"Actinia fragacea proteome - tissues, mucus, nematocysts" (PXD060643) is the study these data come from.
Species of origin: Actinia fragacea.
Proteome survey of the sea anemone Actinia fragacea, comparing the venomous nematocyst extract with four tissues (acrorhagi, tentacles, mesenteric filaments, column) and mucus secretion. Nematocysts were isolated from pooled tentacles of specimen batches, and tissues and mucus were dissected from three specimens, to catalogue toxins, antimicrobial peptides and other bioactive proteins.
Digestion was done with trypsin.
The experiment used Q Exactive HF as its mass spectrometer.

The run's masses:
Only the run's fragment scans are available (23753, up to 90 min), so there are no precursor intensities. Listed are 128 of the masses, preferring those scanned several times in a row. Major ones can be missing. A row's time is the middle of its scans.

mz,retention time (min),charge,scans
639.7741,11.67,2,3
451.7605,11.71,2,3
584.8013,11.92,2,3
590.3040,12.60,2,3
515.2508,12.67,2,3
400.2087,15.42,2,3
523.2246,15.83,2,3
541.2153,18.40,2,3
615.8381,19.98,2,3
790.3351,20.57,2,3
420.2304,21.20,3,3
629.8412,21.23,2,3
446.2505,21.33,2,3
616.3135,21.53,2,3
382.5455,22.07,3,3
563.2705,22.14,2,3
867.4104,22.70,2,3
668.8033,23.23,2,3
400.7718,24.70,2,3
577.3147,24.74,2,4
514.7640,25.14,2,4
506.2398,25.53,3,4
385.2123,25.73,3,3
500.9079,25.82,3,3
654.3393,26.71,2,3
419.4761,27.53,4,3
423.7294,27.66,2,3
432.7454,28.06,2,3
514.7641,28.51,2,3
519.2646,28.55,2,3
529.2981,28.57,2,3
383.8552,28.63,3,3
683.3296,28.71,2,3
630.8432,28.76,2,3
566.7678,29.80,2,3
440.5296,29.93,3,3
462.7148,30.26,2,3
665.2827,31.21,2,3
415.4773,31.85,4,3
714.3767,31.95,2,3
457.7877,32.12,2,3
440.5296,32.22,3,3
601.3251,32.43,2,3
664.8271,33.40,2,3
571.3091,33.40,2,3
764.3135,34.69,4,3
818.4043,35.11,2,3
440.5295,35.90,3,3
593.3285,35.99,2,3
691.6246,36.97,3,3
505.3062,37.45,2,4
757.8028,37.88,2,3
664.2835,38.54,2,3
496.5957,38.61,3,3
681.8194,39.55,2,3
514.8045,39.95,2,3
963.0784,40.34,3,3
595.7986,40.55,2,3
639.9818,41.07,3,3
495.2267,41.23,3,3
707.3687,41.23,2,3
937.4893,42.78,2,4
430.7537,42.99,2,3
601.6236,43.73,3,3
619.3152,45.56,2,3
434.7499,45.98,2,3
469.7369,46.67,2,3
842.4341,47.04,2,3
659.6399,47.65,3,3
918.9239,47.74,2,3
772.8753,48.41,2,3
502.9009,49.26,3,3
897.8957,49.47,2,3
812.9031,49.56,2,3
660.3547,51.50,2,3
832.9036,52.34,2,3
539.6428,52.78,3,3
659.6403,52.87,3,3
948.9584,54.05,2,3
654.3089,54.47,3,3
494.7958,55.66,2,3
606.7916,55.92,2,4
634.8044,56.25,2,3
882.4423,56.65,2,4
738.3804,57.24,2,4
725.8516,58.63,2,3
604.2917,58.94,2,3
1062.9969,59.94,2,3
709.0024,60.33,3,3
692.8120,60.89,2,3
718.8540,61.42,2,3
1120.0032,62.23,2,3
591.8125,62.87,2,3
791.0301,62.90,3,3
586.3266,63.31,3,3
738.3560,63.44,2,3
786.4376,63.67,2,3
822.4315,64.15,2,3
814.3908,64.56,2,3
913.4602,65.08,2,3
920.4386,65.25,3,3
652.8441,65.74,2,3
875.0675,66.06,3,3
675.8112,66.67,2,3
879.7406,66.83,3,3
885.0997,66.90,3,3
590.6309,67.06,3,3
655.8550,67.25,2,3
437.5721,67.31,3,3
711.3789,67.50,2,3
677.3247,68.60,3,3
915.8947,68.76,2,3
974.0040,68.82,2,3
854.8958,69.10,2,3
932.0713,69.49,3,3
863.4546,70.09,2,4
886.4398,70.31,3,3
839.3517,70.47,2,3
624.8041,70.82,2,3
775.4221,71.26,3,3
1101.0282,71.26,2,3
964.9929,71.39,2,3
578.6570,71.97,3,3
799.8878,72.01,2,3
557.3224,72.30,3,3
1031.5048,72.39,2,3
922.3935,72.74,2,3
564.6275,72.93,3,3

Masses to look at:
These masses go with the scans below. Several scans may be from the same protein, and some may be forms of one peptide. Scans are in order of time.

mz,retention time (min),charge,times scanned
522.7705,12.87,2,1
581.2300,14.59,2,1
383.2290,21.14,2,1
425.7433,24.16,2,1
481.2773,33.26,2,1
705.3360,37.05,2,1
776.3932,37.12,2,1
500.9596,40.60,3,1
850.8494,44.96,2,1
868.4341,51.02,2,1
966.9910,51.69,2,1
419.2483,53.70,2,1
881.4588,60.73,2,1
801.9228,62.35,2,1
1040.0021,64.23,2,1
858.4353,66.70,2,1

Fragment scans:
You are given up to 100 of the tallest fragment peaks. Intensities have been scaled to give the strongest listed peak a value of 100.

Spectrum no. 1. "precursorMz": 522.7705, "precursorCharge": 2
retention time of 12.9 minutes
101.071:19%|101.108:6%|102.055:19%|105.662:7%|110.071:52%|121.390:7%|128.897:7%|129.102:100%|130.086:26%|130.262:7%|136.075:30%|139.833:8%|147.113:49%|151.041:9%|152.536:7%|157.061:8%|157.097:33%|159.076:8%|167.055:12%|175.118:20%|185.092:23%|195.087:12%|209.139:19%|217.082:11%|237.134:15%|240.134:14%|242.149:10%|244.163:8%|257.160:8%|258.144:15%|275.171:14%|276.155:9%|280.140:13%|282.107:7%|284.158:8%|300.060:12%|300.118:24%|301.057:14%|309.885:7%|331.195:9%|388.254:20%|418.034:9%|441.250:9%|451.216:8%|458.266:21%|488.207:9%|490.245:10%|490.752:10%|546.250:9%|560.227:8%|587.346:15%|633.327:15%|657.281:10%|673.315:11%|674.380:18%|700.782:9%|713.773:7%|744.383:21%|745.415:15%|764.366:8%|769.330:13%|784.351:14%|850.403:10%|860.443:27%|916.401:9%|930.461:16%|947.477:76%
Peak labels:
  147.113 y_1
  275.171 y_2
  388.254 y_3
  587.346 y_5
  674.380 y_6
  745.415 y_7
  860.443 y_8
  947.477 y_9
  185.092 b_2
  300.118 b_3
  657.281 b_7
  129.102 y_1-H2O
  130.086 y_1-NH3
  257.160 y_2-H2O
  258.144 y_2-NH3
  282.107 b_3-H2O
  157.097 a_2
  101.071 Q immonium
  101.108 K immonium
Rank 1: PSDASAQLQK - secure, 99%

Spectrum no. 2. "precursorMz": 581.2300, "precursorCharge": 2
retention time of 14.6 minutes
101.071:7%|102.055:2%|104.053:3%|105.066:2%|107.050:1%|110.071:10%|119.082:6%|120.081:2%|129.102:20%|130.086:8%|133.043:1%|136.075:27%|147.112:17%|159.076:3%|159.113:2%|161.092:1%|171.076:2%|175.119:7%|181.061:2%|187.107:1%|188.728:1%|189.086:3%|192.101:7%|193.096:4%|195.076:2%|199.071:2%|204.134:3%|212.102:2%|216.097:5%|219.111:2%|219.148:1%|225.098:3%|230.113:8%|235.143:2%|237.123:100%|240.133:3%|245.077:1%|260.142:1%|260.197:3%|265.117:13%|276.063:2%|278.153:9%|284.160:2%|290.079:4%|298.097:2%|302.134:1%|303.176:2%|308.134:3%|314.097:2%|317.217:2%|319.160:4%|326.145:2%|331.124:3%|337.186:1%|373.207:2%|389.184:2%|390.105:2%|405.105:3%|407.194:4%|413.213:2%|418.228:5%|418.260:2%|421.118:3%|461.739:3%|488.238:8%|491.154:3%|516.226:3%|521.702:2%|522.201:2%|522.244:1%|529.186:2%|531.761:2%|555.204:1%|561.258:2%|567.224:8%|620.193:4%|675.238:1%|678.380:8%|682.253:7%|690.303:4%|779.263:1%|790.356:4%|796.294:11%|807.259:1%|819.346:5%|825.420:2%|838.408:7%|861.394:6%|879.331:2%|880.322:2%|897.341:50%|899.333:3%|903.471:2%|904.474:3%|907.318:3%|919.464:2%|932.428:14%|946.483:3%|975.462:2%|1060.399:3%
Peak labels:
  147.112 y_1
  278.153 y_2
  407.194 y_3
  567.224 y_4
  682.253 y_5
  796.294 y_6
  897.341 y_7
  1060.399 y_8
  265.117 b_2
  129.102 y_1-H2O
  130.086 y_1-NH3
  260.142 y_2-H2O
  389.184 y_3-H2O
  779.263 y_6-NH3
  879.331 y_7-H2O
  880.322 y_7-NH3
  521.702 y_8-H2O 2+
  237.123 a_2
  216.097 int. TN
  276.063 int. DC(cam)
  290.079 int. C(cam)E
  331.124 int. TND
  390.105 int. NDC(cam)
  405.105 int. DC(cam)E
  421.118 int. C(cam)EM
  491.154 int. TNDC(cam)
  102.055 E immonium
  104.053 M immonium
  133.043 C(cam) immonium
  136.075 Y immonium
  522.201 y_8-H2O 2+ isotope
Rank 1: TYTNDC(cam)EMK - secure, 99%
Likely also present: TQLEEEEQR/2 at m/z 581.27, with y_1 175.119, b_2 230.113, y_2 303.176, y_4 561.258, y_5 690.303, y_6 819.346, y_7 932.428

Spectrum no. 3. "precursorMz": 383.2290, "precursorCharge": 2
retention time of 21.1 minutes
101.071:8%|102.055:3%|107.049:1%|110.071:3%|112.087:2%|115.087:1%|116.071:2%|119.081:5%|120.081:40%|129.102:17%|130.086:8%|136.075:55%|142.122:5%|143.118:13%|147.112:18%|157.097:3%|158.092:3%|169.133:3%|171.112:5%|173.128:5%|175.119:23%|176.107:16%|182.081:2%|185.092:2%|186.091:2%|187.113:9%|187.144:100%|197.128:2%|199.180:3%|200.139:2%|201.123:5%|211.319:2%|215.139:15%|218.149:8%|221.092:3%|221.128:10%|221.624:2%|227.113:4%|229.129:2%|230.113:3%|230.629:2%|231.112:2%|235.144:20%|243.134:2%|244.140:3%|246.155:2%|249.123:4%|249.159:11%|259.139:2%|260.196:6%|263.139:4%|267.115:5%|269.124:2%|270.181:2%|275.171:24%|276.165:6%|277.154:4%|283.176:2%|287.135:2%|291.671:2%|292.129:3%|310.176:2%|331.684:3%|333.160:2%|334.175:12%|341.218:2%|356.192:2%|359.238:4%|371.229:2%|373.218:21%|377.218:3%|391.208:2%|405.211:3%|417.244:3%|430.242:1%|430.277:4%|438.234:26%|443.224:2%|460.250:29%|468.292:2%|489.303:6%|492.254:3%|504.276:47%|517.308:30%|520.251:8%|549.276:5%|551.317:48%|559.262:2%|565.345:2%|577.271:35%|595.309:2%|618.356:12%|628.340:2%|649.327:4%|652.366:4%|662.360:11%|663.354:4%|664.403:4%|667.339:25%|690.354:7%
Peak labels:
  147.112 y_1
  218.149 y_2
  275.171 y_3
  438.234 y_4
  551.317 y_5
  276.165 y_5 2+
  664.403 y_6
  215.139 b_2
  129.102 y_1-H2O
  130.086 y_1-NH3
  200.139 y_2-H2O
  201.123 y_2-NH3
  197.128 b_2-H2O
  187.144 a_2
  292.129 int. YGA
  334.175 int. IYG
  405.211 int. IYGA
  136.075 Y immonium
Rank 1: TIIYGAK - secure, 99%
Likely also present: SRFEGISPTR/3 at m/z 383.87, with y_1 175.119, b_2 244.140, y_3 373.218, b_3 391.208, y_4 460.250, b_4 520.251, b_5 577.271, b_6 690.354

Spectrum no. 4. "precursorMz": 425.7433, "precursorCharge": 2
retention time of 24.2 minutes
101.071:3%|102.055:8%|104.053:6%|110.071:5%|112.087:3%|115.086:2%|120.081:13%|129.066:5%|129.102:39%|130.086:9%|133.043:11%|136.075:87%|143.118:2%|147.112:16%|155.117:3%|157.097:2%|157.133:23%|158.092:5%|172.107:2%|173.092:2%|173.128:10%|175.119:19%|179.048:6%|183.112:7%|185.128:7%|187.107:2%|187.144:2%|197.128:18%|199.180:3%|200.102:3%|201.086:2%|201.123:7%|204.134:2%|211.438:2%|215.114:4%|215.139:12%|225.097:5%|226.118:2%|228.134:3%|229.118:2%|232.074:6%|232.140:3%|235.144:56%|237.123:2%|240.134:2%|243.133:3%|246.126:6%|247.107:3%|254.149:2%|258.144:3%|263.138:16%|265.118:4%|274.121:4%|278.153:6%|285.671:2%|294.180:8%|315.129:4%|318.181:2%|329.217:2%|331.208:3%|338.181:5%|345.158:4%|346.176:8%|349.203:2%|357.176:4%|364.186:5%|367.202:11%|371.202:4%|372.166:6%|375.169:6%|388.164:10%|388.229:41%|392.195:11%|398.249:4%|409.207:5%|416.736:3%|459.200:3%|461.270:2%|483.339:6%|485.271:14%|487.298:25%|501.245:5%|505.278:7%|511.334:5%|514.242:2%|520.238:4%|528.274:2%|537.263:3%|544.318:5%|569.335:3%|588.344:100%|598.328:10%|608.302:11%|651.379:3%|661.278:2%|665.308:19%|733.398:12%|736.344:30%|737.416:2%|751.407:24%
Peak labels:
  175.119 y_1
  232.140 y_2
  331.208 y_3
  388.229 y_4
  487.298 y_5
  588.344 y_6
  751.407 y_7
  263.138 b_2
  364.186 b_3
  158.092 y_1-NH3
  215.114 y_2-NH3
  371.202 y_4-NH3
  285.671 y_6-H2O 2+
  733.398 y_7-H2O
  367.202 y_7-H2O 2+
  346.176 b_3-H2O
  235.144 a_2
  416.736 parent-H2O 2+
  129.102 int. VG-CO
  157.097 int. VG
  173.128 int. TV-CO
  183.112 int. TV-H2O
  201.123 int. TV
  237.123 int. YT-CO
  240.134 int. TVG-H2O
  247.107 int. YT-H2O
  258.144 int. TVG
  265.118 int. YT
  112.087 R-NH3 immonium
  136.075 Y immonium
Rank 1: VYTVGVGR - secure, 99%

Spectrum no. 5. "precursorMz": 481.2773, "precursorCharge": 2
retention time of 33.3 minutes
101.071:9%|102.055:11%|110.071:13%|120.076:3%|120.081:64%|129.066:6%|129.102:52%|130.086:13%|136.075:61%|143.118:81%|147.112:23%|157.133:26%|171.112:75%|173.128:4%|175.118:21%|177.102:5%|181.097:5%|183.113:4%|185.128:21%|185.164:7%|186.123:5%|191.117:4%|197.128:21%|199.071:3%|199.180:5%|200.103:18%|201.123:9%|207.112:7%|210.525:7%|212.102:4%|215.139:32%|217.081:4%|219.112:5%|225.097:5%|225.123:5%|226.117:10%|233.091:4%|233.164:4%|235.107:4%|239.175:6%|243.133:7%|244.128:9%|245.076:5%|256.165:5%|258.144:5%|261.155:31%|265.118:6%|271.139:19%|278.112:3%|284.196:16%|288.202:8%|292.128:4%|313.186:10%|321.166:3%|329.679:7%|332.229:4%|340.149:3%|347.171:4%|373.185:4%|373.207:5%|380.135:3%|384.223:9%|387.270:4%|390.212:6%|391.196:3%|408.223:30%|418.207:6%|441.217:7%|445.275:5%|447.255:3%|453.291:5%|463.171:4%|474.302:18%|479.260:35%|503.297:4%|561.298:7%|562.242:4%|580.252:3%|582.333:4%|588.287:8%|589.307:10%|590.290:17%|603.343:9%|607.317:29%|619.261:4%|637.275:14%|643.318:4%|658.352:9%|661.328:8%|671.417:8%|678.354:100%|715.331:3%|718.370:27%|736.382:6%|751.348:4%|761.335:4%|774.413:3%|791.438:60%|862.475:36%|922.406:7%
Peak labels:
  147.112 y_1
  261.155 y_2
  408.223 y_3
  479.260 y_4
  607.317 y_5
  678.354 y_6
  791.438 y_7
  862.475 y_8
  171.112 b_2
  284.196 b_3
  129.102 y_1-H2O
  130.086 y_1-NH3
  244.128 y_2-NH3
  390.212 y_3-H2O
  391.196 y_3-NH3
  590.290 y_5-NH3
  661.328 y_6-NH3
  774.413 y_7-NH3
  143.118 a_2
  157.133 int. AI-CO
  185.128 int. AI
  191.117 int. AF-CO
  200.103 int. AQ
  219.112 int. AF
  256.165 int. AIA
  271.139 int. AQA
  313.186 int. IAQ
  347.171 int. QAF
  384.223 int. AIAQ
  418.207 int. AQAF
  101.071 Q immonium
  120.081 F immonium
Rank 1: VAIAQAFNK - secure, 99%

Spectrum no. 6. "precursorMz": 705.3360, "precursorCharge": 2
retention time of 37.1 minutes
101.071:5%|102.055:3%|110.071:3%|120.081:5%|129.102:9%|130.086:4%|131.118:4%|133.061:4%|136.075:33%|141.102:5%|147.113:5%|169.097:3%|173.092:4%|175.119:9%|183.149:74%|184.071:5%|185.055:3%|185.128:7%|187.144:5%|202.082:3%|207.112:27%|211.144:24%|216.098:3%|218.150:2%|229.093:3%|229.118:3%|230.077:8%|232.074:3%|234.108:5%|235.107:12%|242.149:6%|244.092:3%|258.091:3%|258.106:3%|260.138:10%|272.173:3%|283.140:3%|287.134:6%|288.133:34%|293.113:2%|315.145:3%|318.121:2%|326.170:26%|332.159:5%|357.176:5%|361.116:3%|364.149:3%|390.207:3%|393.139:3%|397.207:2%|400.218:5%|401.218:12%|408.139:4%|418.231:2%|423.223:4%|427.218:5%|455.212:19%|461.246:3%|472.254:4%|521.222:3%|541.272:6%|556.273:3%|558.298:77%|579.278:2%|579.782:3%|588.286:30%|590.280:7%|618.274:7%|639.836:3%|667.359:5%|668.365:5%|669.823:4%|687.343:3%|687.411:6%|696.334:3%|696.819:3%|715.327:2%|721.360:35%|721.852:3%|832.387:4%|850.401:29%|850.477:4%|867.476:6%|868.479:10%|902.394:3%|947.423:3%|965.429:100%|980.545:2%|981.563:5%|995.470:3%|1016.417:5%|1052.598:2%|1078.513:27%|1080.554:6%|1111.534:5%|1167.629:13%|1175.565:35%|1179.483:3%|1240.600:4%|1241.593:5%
Peak labels:
  175.119 y_1
  390.207 y_3
  461.246 y_4
  558.298 y_5
  721.360 y_6
  850.401 y_7
  965.429 y_8
  1078.513 y_9
  1175.565 y_10
  588.286 y_10 2+
  669.823 y_11 2+
  235.107 b_2
  332.159 b_3
  541.272 y_5-NH3
  832.387 y_7-H2O
  947.423 y_8-H2O
  579.278 y_10-H2O 2+
  207.112 a_2
  696.334 parent-H2O 2+
  696.819 parent-NH3 2+
  141.102 int. PA-CO
  169.097 int. PA
  183.149 int. PI-CO
  211.144 int. PI
  216.098 int. NT
  229.118 int. ID
  283.140 int. PAN
  287.134 int. ANT
  293.113 int. EY
  326.170 int. PID
  408.139 int. DEY
  455.212 int. PIDE
  521.222 int. IDEY
  618.274 int. PIDEY
  102.055 E immonium
  136.075 Y immonium
  579.782 y_10-H2O 2+ isotope
Rank 1: AYPIDEYPANTR - secure, 99%
Likely also present: NDYDGEYEFEK/2 at m/z 704.78, with y_1 147.113, b_2 230.077, b_3 393.139, y_3 423.223, y_5 715.327, y_8 1016.417, y_9 1179.483

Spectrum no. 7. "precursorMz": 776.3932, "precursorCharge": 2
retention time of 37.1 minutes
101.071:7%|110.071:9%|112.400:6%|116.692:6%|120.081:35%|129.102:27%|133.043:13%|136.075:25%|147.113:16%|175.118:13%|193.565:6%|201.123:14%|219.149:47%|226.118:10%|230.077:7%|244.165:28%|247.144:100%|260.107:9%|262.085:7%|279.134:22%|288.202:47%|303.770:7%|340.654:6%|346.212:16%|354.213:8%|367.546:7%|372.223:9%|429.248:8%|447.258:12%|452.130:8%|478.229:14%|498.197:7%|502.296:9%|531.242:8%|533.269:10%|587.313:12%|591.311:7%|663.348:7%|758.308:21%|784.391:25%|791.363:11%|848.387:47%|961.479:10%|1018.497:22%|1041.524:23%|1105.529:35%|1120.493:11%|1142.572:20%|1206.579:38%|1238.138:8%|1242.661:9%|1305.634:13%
Peak labels:
  147.113 y_1
  244.165 y_2
  372.223 y_3
  587.313 y_6
  791.363 y_8
  848.387 y_9
  961.479 y_10
  1018.497 y_11
  1105.529 y_12
  1206.579 y_13
  1305.634 y_14
  247.144 b_2
  346.212 b_3
  447.258 b_4
  591.311 b_6
  129.102 y_1-H2O
  354.213 y_3-H2O
  784.391 y_9-CH4SO
  1041.524 y_12-CH4SO
  1142.572 y_13-CH4SO
  429.248 b_4-H2O
  219.149 a_2
  201.123 int. VT
  226.118 int. QP
  262.085 int. GGM(ox)
  101.071 Q immonium
  120.081 F immonium
Rank 1: VFVTSGLGGM(ox)SGAQPK - secure, 99%

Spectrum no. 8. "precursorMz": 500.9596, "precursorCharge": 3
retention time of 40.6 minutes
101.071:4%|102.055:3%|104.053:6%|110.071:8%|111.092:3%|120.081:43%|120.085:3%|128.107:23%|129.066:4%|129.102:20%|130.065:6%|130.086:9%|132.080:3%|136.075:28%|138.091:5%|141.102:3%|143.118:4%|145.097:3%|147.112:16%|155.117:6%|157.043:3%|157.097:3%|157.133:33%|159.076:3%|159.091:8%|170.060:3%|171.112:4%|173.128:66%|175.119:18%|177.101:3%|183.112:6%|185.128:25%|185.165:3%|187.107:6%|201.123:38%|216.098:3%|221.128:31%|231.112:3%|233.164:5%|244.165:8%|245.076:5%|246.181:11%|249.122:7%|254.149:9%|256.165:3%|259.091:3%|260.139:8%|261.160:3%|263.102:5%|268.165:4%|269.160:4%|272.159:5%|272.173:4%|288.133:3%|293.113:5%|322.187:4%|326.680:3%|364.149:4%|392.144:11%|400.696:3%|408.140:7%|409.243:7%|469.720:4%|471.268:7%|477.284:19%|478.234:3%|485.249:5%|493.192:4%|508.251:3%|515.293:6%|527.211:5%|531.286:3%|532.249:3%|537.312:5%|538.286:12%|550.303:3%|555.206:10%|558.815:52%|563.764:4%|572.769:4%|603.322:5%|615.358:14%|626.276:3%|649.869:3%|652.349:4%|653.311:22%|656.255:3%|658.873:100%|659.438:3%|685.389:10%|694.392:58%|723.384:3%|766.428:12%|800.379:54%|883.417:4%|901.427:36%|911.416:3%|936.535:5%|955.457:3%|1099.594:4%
Peak labels:
  175.119 y_1
  471.268 y_4
  477.284 y_9 2+
  558.815 y_10 2+
  615.358 y_11 2+
  658.873 y_12 2+
  694.392 y_13 2+
  185.128 b_2
  272.159 b_3
  766.428 y_7-NH3
  936.535 y_9-NH3
  1099.594 y_10-NH3
  550.303 y_10-NH3 2+
  649.869 y_12-H2O 2+
  685.389 y_13-H2O 2+
  254.149 b_3-H2O
  157.133 a_2
  244.165 a_3
  101.071 Q immonium
  136.075 Y immonium
Rank 1: IASIYGIGVRPQAR - secure, 99%

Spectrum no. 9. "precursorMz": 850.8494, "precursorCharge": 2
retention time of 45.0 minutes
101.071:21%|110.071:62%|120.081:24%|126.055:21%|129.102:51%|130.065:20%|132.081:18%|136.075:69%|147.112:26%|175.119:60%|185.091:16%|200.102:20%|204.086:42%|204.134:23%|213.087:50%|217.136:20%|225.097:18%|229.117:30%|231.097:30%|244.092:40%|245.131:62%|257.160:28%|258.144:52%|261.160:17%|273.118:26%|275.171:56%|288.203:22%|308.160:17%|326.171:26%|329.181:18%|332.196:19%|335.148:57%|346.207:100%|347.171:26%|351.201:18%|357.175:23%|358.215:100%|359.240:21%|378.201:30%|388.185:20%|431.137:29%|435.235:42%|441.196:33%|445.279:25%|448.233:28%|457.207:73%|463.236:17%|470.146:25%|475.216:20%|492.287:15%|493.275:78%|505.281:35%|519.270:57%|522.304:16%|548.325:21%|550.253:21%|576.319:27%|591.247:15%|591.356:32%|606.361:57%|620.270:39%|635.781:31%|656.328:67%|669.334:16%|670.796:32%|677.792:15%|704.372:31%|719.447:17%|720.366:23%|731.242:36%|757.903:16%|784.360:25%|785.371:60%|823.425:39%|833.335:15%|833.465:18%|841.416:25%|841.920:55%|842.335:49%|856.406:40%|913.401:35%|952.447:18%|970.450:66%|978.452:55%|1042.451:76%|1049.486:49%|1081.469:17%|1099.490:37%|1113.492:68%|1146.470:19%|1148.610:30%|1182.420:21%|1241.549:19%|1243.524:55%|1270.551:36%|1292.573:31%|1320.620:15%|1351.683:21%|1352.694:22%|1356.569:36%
Peak labels:
  175.119 y_1
  335.148 y_2
  448.233 y_3
  519.270 y_4
  656.328 y_5
  785.371 y_6
  856.406 y_7
  970.450 y_8
  1099.490 y_9
  550.253 y_9 2+
  1270.551 y_11
  635.781 y_11 2+
  431.137 b_3
  731.242 b_6
  1182.420 b_10
  952.447 y_8-H2O
  677.792 y_12-NH3 2+
  470.146 b_4-H2O
  842.335 parent-NH3 2+
  273.118 int. TGN
  110.071 H immonium
Rank 1: C(pyrocam)WTGNENAEHAIC(cam)R - favoured, 70% or something else - outside chance, 30%

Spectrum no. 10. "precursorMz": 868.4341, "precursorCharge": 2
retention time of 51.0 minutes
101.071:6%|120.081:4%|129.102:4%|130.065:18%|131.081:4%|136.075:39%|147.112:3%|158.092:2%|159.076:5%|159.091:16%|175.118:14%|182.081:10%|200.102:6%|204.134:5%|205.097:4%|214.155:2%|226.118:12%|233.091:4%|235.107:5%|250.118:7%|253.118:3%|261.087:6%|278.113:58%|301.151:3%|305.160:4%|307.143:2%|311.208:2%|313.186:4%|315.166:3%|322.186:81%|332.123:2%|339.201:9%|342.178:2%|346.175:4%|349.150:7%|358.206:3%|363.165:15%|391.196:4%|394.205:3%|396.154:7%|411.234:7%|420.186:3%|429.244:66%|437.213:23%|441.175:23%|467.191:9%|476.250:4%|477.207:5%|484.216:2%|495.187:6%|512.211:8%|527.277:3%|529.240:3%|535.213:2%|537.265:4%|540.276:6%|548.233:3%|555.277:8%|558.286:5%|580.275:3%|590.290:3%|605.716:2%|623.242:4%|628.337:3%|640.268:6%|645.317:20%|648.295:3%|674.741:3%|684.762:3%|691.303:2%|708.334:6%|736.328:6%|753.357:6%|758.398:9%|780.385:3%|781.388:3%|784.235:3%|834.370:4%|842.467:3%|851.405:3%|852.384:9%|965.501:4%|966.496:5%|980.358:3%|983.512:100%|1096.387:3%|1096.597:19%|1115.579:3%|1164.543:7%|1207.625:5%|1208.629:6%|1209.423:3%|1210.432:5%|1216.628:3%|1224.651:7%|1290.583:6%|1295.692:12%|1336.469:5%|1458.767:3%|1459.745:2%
Peak labels:
  147.112 y_1
  204.134 y_2
  429.244 y_4
  558.286 y_5
  645.317 y_6
  758.398 y_7
  983.512 y_9
  1096.597 y_10
  1224.651 y_11
  1295.692 y_12
  1458.767 y_13
  278.113 b_2
  441.175 b_3
  512.211 b_4
  640.268 b_5
  753.357 b_6
  129.102 y_1-H2O
  315.166 y_3-NH3
  411.234 y_4-H2O
  540.276 y_5-H2O
  965.501 y_9-H2O
  1207.625 y_11-NH3
  261.087 b_2-NH3
  495.187 b_4-NH3
  623.242 b_5-NH3
  736.328 b_6-NH3
  250.118 a_2
  484.216 a_4
  200.102 int. AQ
  226.118 int. PQ
  235.107 int. YA
  313.186 int. AQL
  339.201 int. QLP
  349.150 int. NYA
  363.165 int. YAQ
  476.250 int. YAQL
  477.207 int. NYAQ
  555.277 int. PQISE
  101.071 Q immonium
  136.075 Y immonium
  1208.629 y_11-NH3 isotope
Rank 1: YNYAQLPQISEPQGK - secure, 99%

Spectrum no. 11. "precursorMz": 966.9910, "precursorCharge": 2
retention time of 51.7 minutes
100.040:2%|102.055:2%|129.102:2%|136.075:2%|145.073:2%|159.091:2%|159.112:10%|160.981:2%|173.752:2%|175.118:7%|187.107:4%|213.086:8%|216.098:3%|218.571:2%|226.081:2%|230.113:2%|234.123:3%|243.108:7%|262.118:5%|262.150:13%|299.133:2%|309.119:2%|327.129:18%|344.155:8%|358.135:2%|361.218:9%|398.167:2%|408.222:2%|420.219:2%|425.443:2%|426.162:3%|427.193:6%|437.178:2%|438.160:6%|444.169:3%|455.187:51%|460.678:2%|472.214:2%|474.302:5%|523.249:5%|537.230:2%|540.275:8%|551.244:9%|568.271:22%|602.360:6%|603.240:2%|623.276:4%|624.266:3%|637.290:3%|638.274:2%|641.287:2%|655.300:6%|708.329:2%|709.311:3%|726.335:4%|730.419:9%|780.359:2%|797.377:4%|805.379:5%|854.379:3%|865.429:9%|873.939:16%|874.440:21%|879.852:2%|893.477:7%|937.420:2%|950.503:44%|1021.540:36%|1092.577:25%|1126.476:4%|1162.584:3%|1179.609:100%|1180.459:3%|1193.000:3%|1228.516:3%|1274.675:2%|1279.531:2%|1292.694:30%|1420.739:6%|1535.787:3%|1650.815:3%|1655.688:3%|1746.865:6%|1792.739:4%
Peak labels:
  175.118 y_1
  262.150 y_2
  361.218 y_3
  474.302 y_4
  602.360 y_5
  730.419 y_6
  893.477 y_7
  950.503 y_8
  1021.540 y_9
  1092.577 y_10
  1179.609 y_11
  1292.694 y_12
  1420.739 y_13
  1746.865 y_16
  873.939 y_16 2+
  187.107 b_2
  641.287 b_6
  1162.584 y_11-NH3
  1274.675 y_12-H2O
  865.429 y_16-NH3 2+
  623.276 b_6-H2O
  624.266 b_6-NH3
  159.112 a_2
  213.086 int. PD
  230.113 int. SAA
  243.108 int. NQ
  327.129 int. PDN
  358.135 int. DNQ
  455.187 int. PDNQ
  568.271 int. PDNQI
  655.300 int. PDNQIS
  136.075 Y immonium
  874.440 y_16 2+ isotope
Rank 1: SVPDNQISAAGYQQLVSR - secure, 99%

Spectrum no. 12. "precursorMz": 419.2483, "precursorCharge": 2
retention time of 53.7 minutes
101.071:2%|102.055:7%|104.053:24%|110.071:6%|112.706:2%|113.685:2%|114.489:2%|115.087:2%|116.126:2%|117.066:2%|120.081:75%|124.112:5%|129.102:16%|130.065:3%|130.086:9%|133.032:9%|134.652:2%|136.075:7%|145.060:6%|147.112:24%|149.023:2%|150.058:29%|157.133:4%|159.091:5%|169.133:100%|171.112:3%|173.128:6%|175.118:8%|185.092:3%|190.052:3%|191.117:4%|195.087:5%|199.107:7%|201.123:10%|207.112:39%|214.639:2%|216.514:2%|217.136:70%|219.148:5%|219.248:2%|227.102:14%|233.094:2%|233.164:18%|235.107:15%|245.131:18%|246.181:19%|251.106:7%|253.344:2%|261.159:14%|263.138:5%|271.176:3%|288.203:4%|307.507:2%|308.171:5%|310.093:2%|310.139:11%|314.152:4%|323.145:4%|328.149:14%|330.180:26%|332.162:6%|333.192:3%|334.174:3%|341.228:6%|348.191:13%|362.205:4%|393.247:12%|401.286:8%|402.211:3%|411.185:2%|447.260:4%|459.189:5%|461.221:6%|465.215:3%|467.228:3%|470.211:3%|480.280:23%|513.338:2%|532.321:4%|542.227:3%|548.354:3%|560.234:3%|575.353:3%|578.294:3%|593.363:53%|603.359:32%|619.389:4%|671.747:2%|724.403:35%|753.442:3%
Peak labels:
  147.112 y_1
  246.181 y_2
  393.247 y_3
  480.280 y_4
  593.363 y_5
  724.403 y_6
  245.131 b_2
  129.102 y_1-H2O
  130.086 y_1-NH3
  575.353 y_5-H2O
  217.136 a_2
  314.152 int. MLS-H2O
  330.180 int. LSF-H2O
  332.162 int. MLS
  334.174 int. SFV
  348.191 int. LSF
  447.260 int. LSFV
  104.053 M immonium
  120.081 F immonium
Rank 1: LMLSFVK - secure, 99%

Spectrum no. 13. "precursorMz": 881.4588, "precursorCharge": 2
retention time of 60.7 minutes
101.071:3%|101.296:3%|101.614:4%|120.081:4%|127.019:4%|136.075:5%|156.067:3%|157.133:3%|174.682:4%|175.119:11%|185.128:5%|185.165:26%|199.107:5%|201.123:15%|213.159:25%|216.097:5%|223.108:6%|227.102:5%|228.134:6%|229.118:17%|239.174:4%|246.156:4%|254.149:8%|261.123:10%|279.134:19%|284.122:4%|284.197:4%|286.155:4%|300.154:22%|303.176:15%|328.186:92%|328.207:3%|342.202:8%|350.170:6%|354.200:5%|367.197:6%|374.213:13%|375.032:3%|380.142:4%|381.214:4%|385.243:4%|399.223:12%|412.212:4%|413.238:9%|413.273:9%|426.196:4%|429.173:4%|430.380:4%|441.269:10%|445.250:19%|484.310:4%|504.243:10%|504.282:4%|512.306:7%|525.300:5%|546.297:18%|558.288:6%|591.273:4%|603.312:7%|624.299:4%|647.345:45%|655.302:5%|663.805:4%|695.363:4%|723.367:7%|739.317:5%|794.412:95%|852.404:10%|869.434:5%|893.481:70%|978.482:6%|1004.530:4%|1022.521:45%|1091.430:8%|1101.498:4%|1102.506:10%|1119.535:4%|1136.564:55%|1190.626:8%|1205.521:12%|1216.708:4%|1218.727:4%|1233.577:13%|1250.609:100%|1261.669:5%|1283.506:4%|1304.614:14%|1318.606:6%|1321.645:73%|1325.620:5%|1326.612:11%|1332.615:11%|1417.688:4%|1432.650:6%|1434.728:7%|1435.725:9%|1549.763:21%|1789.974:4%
Peak labels:
  175.119 y_1
  246.156 y_2
  303.176 y_3
  374.213 y_4
  445.250 y_5
  546.297 y_6
  647.345 y_7
  794.412 y_8
  893.481 y_9
  1022.521 y_10
  1136.564 y_11
  1250.609 y_12
  1321.645 y_13
  1434.728 y_14
  1549.763 y_15
  213.159 b_2
  328.186 b_3
  441.269 b_4
  512.306 b_5
  869.434 b_8
  1119.535 y_11-NH3
  1233.577 y_12-NH3
  1304.614 y_13-NH3
  723.367 b_7-NH3
  852.404 b_8-NH3
  185.165 a_2
  413.273 a_4
  484.310 a_5
  157.133 int. LA-CO
  185.128 int. LA
  201.123 int. LD-CO
  229.118 int. LD
  300.154 int. DLA
  342.202 int. LDL
  350.170 int. FTT
  413.238 int. LDLA
  429.173 int. ANNE
  120.081 F immonium
  1435.725 y_14 isotope
Rank 1: VLDLANNEVFTTAAGAR - secure, 99%

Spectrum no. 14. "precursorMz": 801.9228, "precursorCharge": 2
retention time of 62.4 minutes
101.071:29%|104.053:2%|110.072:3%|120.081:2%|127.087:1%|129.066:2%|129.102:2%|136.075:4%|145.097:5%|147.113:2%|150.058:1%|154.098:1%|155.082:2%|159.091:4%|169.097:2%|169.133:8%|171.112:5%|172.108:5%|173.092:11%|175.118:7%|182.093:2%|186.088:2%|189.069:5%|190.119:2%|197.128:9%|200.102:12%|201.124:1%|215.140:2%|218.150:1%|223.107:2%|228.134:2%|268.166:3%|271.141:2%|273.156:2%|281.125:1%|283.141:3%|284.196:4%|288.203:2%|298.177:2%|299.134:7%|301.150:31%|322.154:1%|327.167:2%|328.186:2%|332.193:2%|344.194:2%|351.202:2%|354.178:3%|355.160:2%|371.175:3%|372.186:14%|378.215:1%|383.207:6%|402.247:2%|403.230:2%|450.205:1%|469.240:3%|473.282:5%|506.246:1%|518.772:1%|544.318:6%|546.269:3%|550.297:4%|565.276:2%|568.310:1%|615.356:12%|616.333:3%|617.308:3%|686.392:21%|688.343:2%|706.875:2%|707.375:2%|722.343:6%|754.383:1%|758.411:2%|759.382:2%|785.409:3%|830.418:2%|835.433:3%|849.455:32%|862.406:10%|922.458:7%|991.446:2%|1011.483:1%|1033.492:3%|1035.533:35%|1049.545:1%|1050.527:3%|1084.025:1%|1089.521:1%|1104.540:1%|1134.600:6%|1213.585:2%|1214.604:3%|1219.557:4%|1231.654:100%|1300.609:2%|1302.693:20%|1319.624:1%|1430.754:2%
Peak labels:
  175.118 y_1
  288.203 y_2
  402.247 y_3
  473.282 y_4
  544.318 y_5
  615.356 y_6
  686.392 y_7
  849.455 y_8
  1035.533 y_9
  1134.600 y_10
  1231.654 y_11
  616.333 y_11 2+
  1302.693 y_12
  1430.754 y_13
  173.092 b_2
  301.150 b_3
  372.186 b_4
  469.240 b_5
  568.310 b_6
  754.383 b_7
  155.082 b_2-H2O
  283.141 b_3-H2O
  354.178 b_4-H2O
  355.160 b_4-NH3
  550.297 b_6-H2O
  145.097 a_2
  273.156 a_3
  344.194 a_4
  169.097 int. AP
  169.133 int. PV-CO
  172.108 int. AQ-CO
  186.088 int. AN
  197.128 int. PV
  200.102 int. AQ
  228.134 int. NL
  268.166 int. APV
  271.141 int. AQA
  383.207 int. PVW
  546.269 int. PVWY
  617.308 int. PVWYA
  688.343 int. PVWYAA
  101.071 Q immonium
  136.075 Y immonium
  159.091 W immonium
Rank 1: TAQAPVWYAAAANLR - secure, 99%
Likely also present: MGLSYQSLGDFANAK/2 at m/z 801.39, with y_1 147.113, b_2 189.069, y_2 218.150, y_3 332.193, y_4 403.230, y_7 722.343, y_8 835.433, y_9 922.458, y_11 1213.585, y_12 1300.609

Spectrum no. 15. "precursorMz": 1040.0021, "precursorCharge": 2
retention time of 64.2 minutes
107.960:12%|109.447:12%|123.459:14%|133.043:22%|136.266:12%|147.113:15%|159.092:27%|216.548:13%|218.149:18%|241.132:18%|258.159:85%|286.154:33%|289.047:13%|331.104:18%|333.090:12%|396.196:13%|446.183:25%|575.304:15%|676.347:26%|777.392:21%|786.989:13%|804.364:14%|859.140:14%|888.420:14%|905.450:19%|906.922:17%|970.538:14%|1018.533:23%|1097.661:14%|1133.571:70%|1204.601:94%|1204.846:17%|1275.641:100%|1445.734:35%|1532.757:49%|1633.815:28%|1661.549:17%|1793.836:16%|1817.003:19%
Peak labels:
  147.113 y_1
  218.149 y_2
  575.304 y_5
  676.347 y_6
  777.392 y_7
  905.450 y_8
  1018.533 y_9
  1133.571 y_10
  1204.601 y_11
  1275.641 y_12
  1445.734 y_14
  1532.757 y_15
  1633.815 y_16
  1793.836 y_17
  286.154 b_2
  446.183 b_3
  804.364 b_7
  888.420 y_8-NH3
  258.159 a_2
  133.043 C(cam) immonium
  159.092 W immonium
Rank 1: WVC(cam)TSGLAADLQTTDEIAK - secure, 99%

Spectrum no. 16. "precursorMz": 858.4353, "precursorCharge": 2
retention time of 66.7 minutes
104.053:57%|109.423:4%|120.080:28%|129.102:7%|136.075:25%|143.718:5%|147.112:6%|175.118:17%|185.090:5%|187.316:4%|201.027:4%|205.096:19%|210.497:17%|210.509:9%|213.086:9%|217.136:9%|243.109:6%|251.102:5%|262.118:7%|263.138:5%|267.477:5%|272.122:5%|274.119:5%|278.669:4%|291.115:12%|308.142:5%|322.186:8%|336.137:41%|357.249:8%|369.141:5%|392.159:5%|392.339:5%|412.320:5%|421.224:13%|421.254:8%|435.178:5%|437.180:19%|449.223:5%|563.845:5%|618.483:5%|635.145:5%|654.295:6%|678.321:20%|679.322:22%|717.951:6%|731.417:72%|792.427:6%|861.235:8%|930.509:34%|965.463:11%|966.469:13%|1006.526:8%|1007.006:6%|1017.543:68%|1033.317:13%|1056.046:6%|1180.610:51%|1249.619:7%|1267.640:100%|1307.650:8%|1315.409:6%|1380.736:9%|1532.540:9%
Peak labels:
  175.118 y_1
  322.186 y_2
  421.254 y_3
  731.417 y_6
  930.509 y_8
  1017.543 y_9
  1180.610 y_10
  1267.640 y_11
  1380.736 y_12
  205.096 b_2
  336.137 b_3
  449.223 b_4
  1249.619 y_11-H2O
  308.142 a_3
  421.224 a_4
  251.102 int. SY
  104.053 M immonium
  120.080 F immonium
  136.075 Y immonium
Rank 1: FGMISYSAQPNVVFR - secure, 99%

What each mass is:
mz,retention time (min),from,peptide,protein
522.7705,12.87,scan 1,PSDASAQLQK,Collagen alpha-6(VI) chain-like (A0A6P8J0L1)
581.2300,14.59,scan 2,TYTNDC(cam)EMK,Collagen alpha-6(VI) chain-like (A0A6P8J0L1)
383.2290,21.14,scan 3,TIIYGAK,Collagen alpha-6(VI) chain-like (A0A6P8J0L1)
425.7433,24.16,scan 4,VYTVGVGR,Collagen alpha-6(VI) chain-like (A0A6P8J0L1)
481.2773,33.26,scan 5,VAIAQAFNK,Urocanate hydratase (A0A6P8IHL3)
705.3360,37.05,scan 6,AYPIDEYPANTR,Urocanate hydratase (A0A6P8IHL3)
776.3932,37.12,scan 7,VFVTSGLGGM(ox)SGAQPK,Urocanate hydratase (A0A6P8IHL3)
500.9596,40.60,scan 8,IASIYGIGVRPQAR,Collagen alpha-6(VI) chain-like (A0A6P8J0L1)
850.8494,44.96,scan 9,C(pyrocam)WTGNENAEHAIC(cam)R (uncertain),"Urocanate hydratase (A0A6P8IHL3), if the peptide is right"
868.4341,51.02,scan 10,YNYAQLPQISEPQGK,Collagen alpha-6(VI) chain-like (A0A6P8J0L1)
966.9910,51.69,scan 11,SVPDNQISAAGYQQLVSR,Collagen alpha-6(VI) chain-like (A0A6P8J0L1)
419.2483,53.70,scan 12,LMLSFVK,Collagen alpha-6(VI) chain-like (A0A6P8J0L1)
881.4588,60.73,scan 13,VLDLANNEVFTTAAGAR,Collagen alpha-6(VI) chain-like (A0A6P8J0L1)
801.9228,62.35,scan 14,TAQAPVWYAAAANLR,Collagen alpha-6(VI) chain-like (A0A6P8J0L1)
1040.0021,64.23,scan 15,WVC(cam)TSGLAADLQTTDEIAK,Urocanate hydratase (A0A6P8IHL3)
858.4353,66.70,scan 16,FGMISYSAQPNVVFR,Collagen alpha-6(VI) chain-like (A0A6P8J0L1)

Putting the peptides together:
- Scans 1, 2, 3, 4, 8, 10, 11, 12, 13, 14 and 16: 11 peptides of Collagen alpha-6(VI) chain-like (LOC116306990, A0A6P8J0L1, Actinia tenebrosa). These scans cover residues 85-99, 101-114, 177-183, 249-265, 920-926, 973-987, 1377-1394, 1447-1456, 1461-1468, 1489-1503 and 1745-1753 of its 2039 residues.
- Scans 5, 6, 7 and 15: 4 peptides of Urocanate hydratase (LOC116301404, A0A6P8IHL3, Actinia tenebrosa). These scans cover residues 132-143, 288-303, 496-514 and 565-573 of its 721 residues. Scan 9 may belong here too.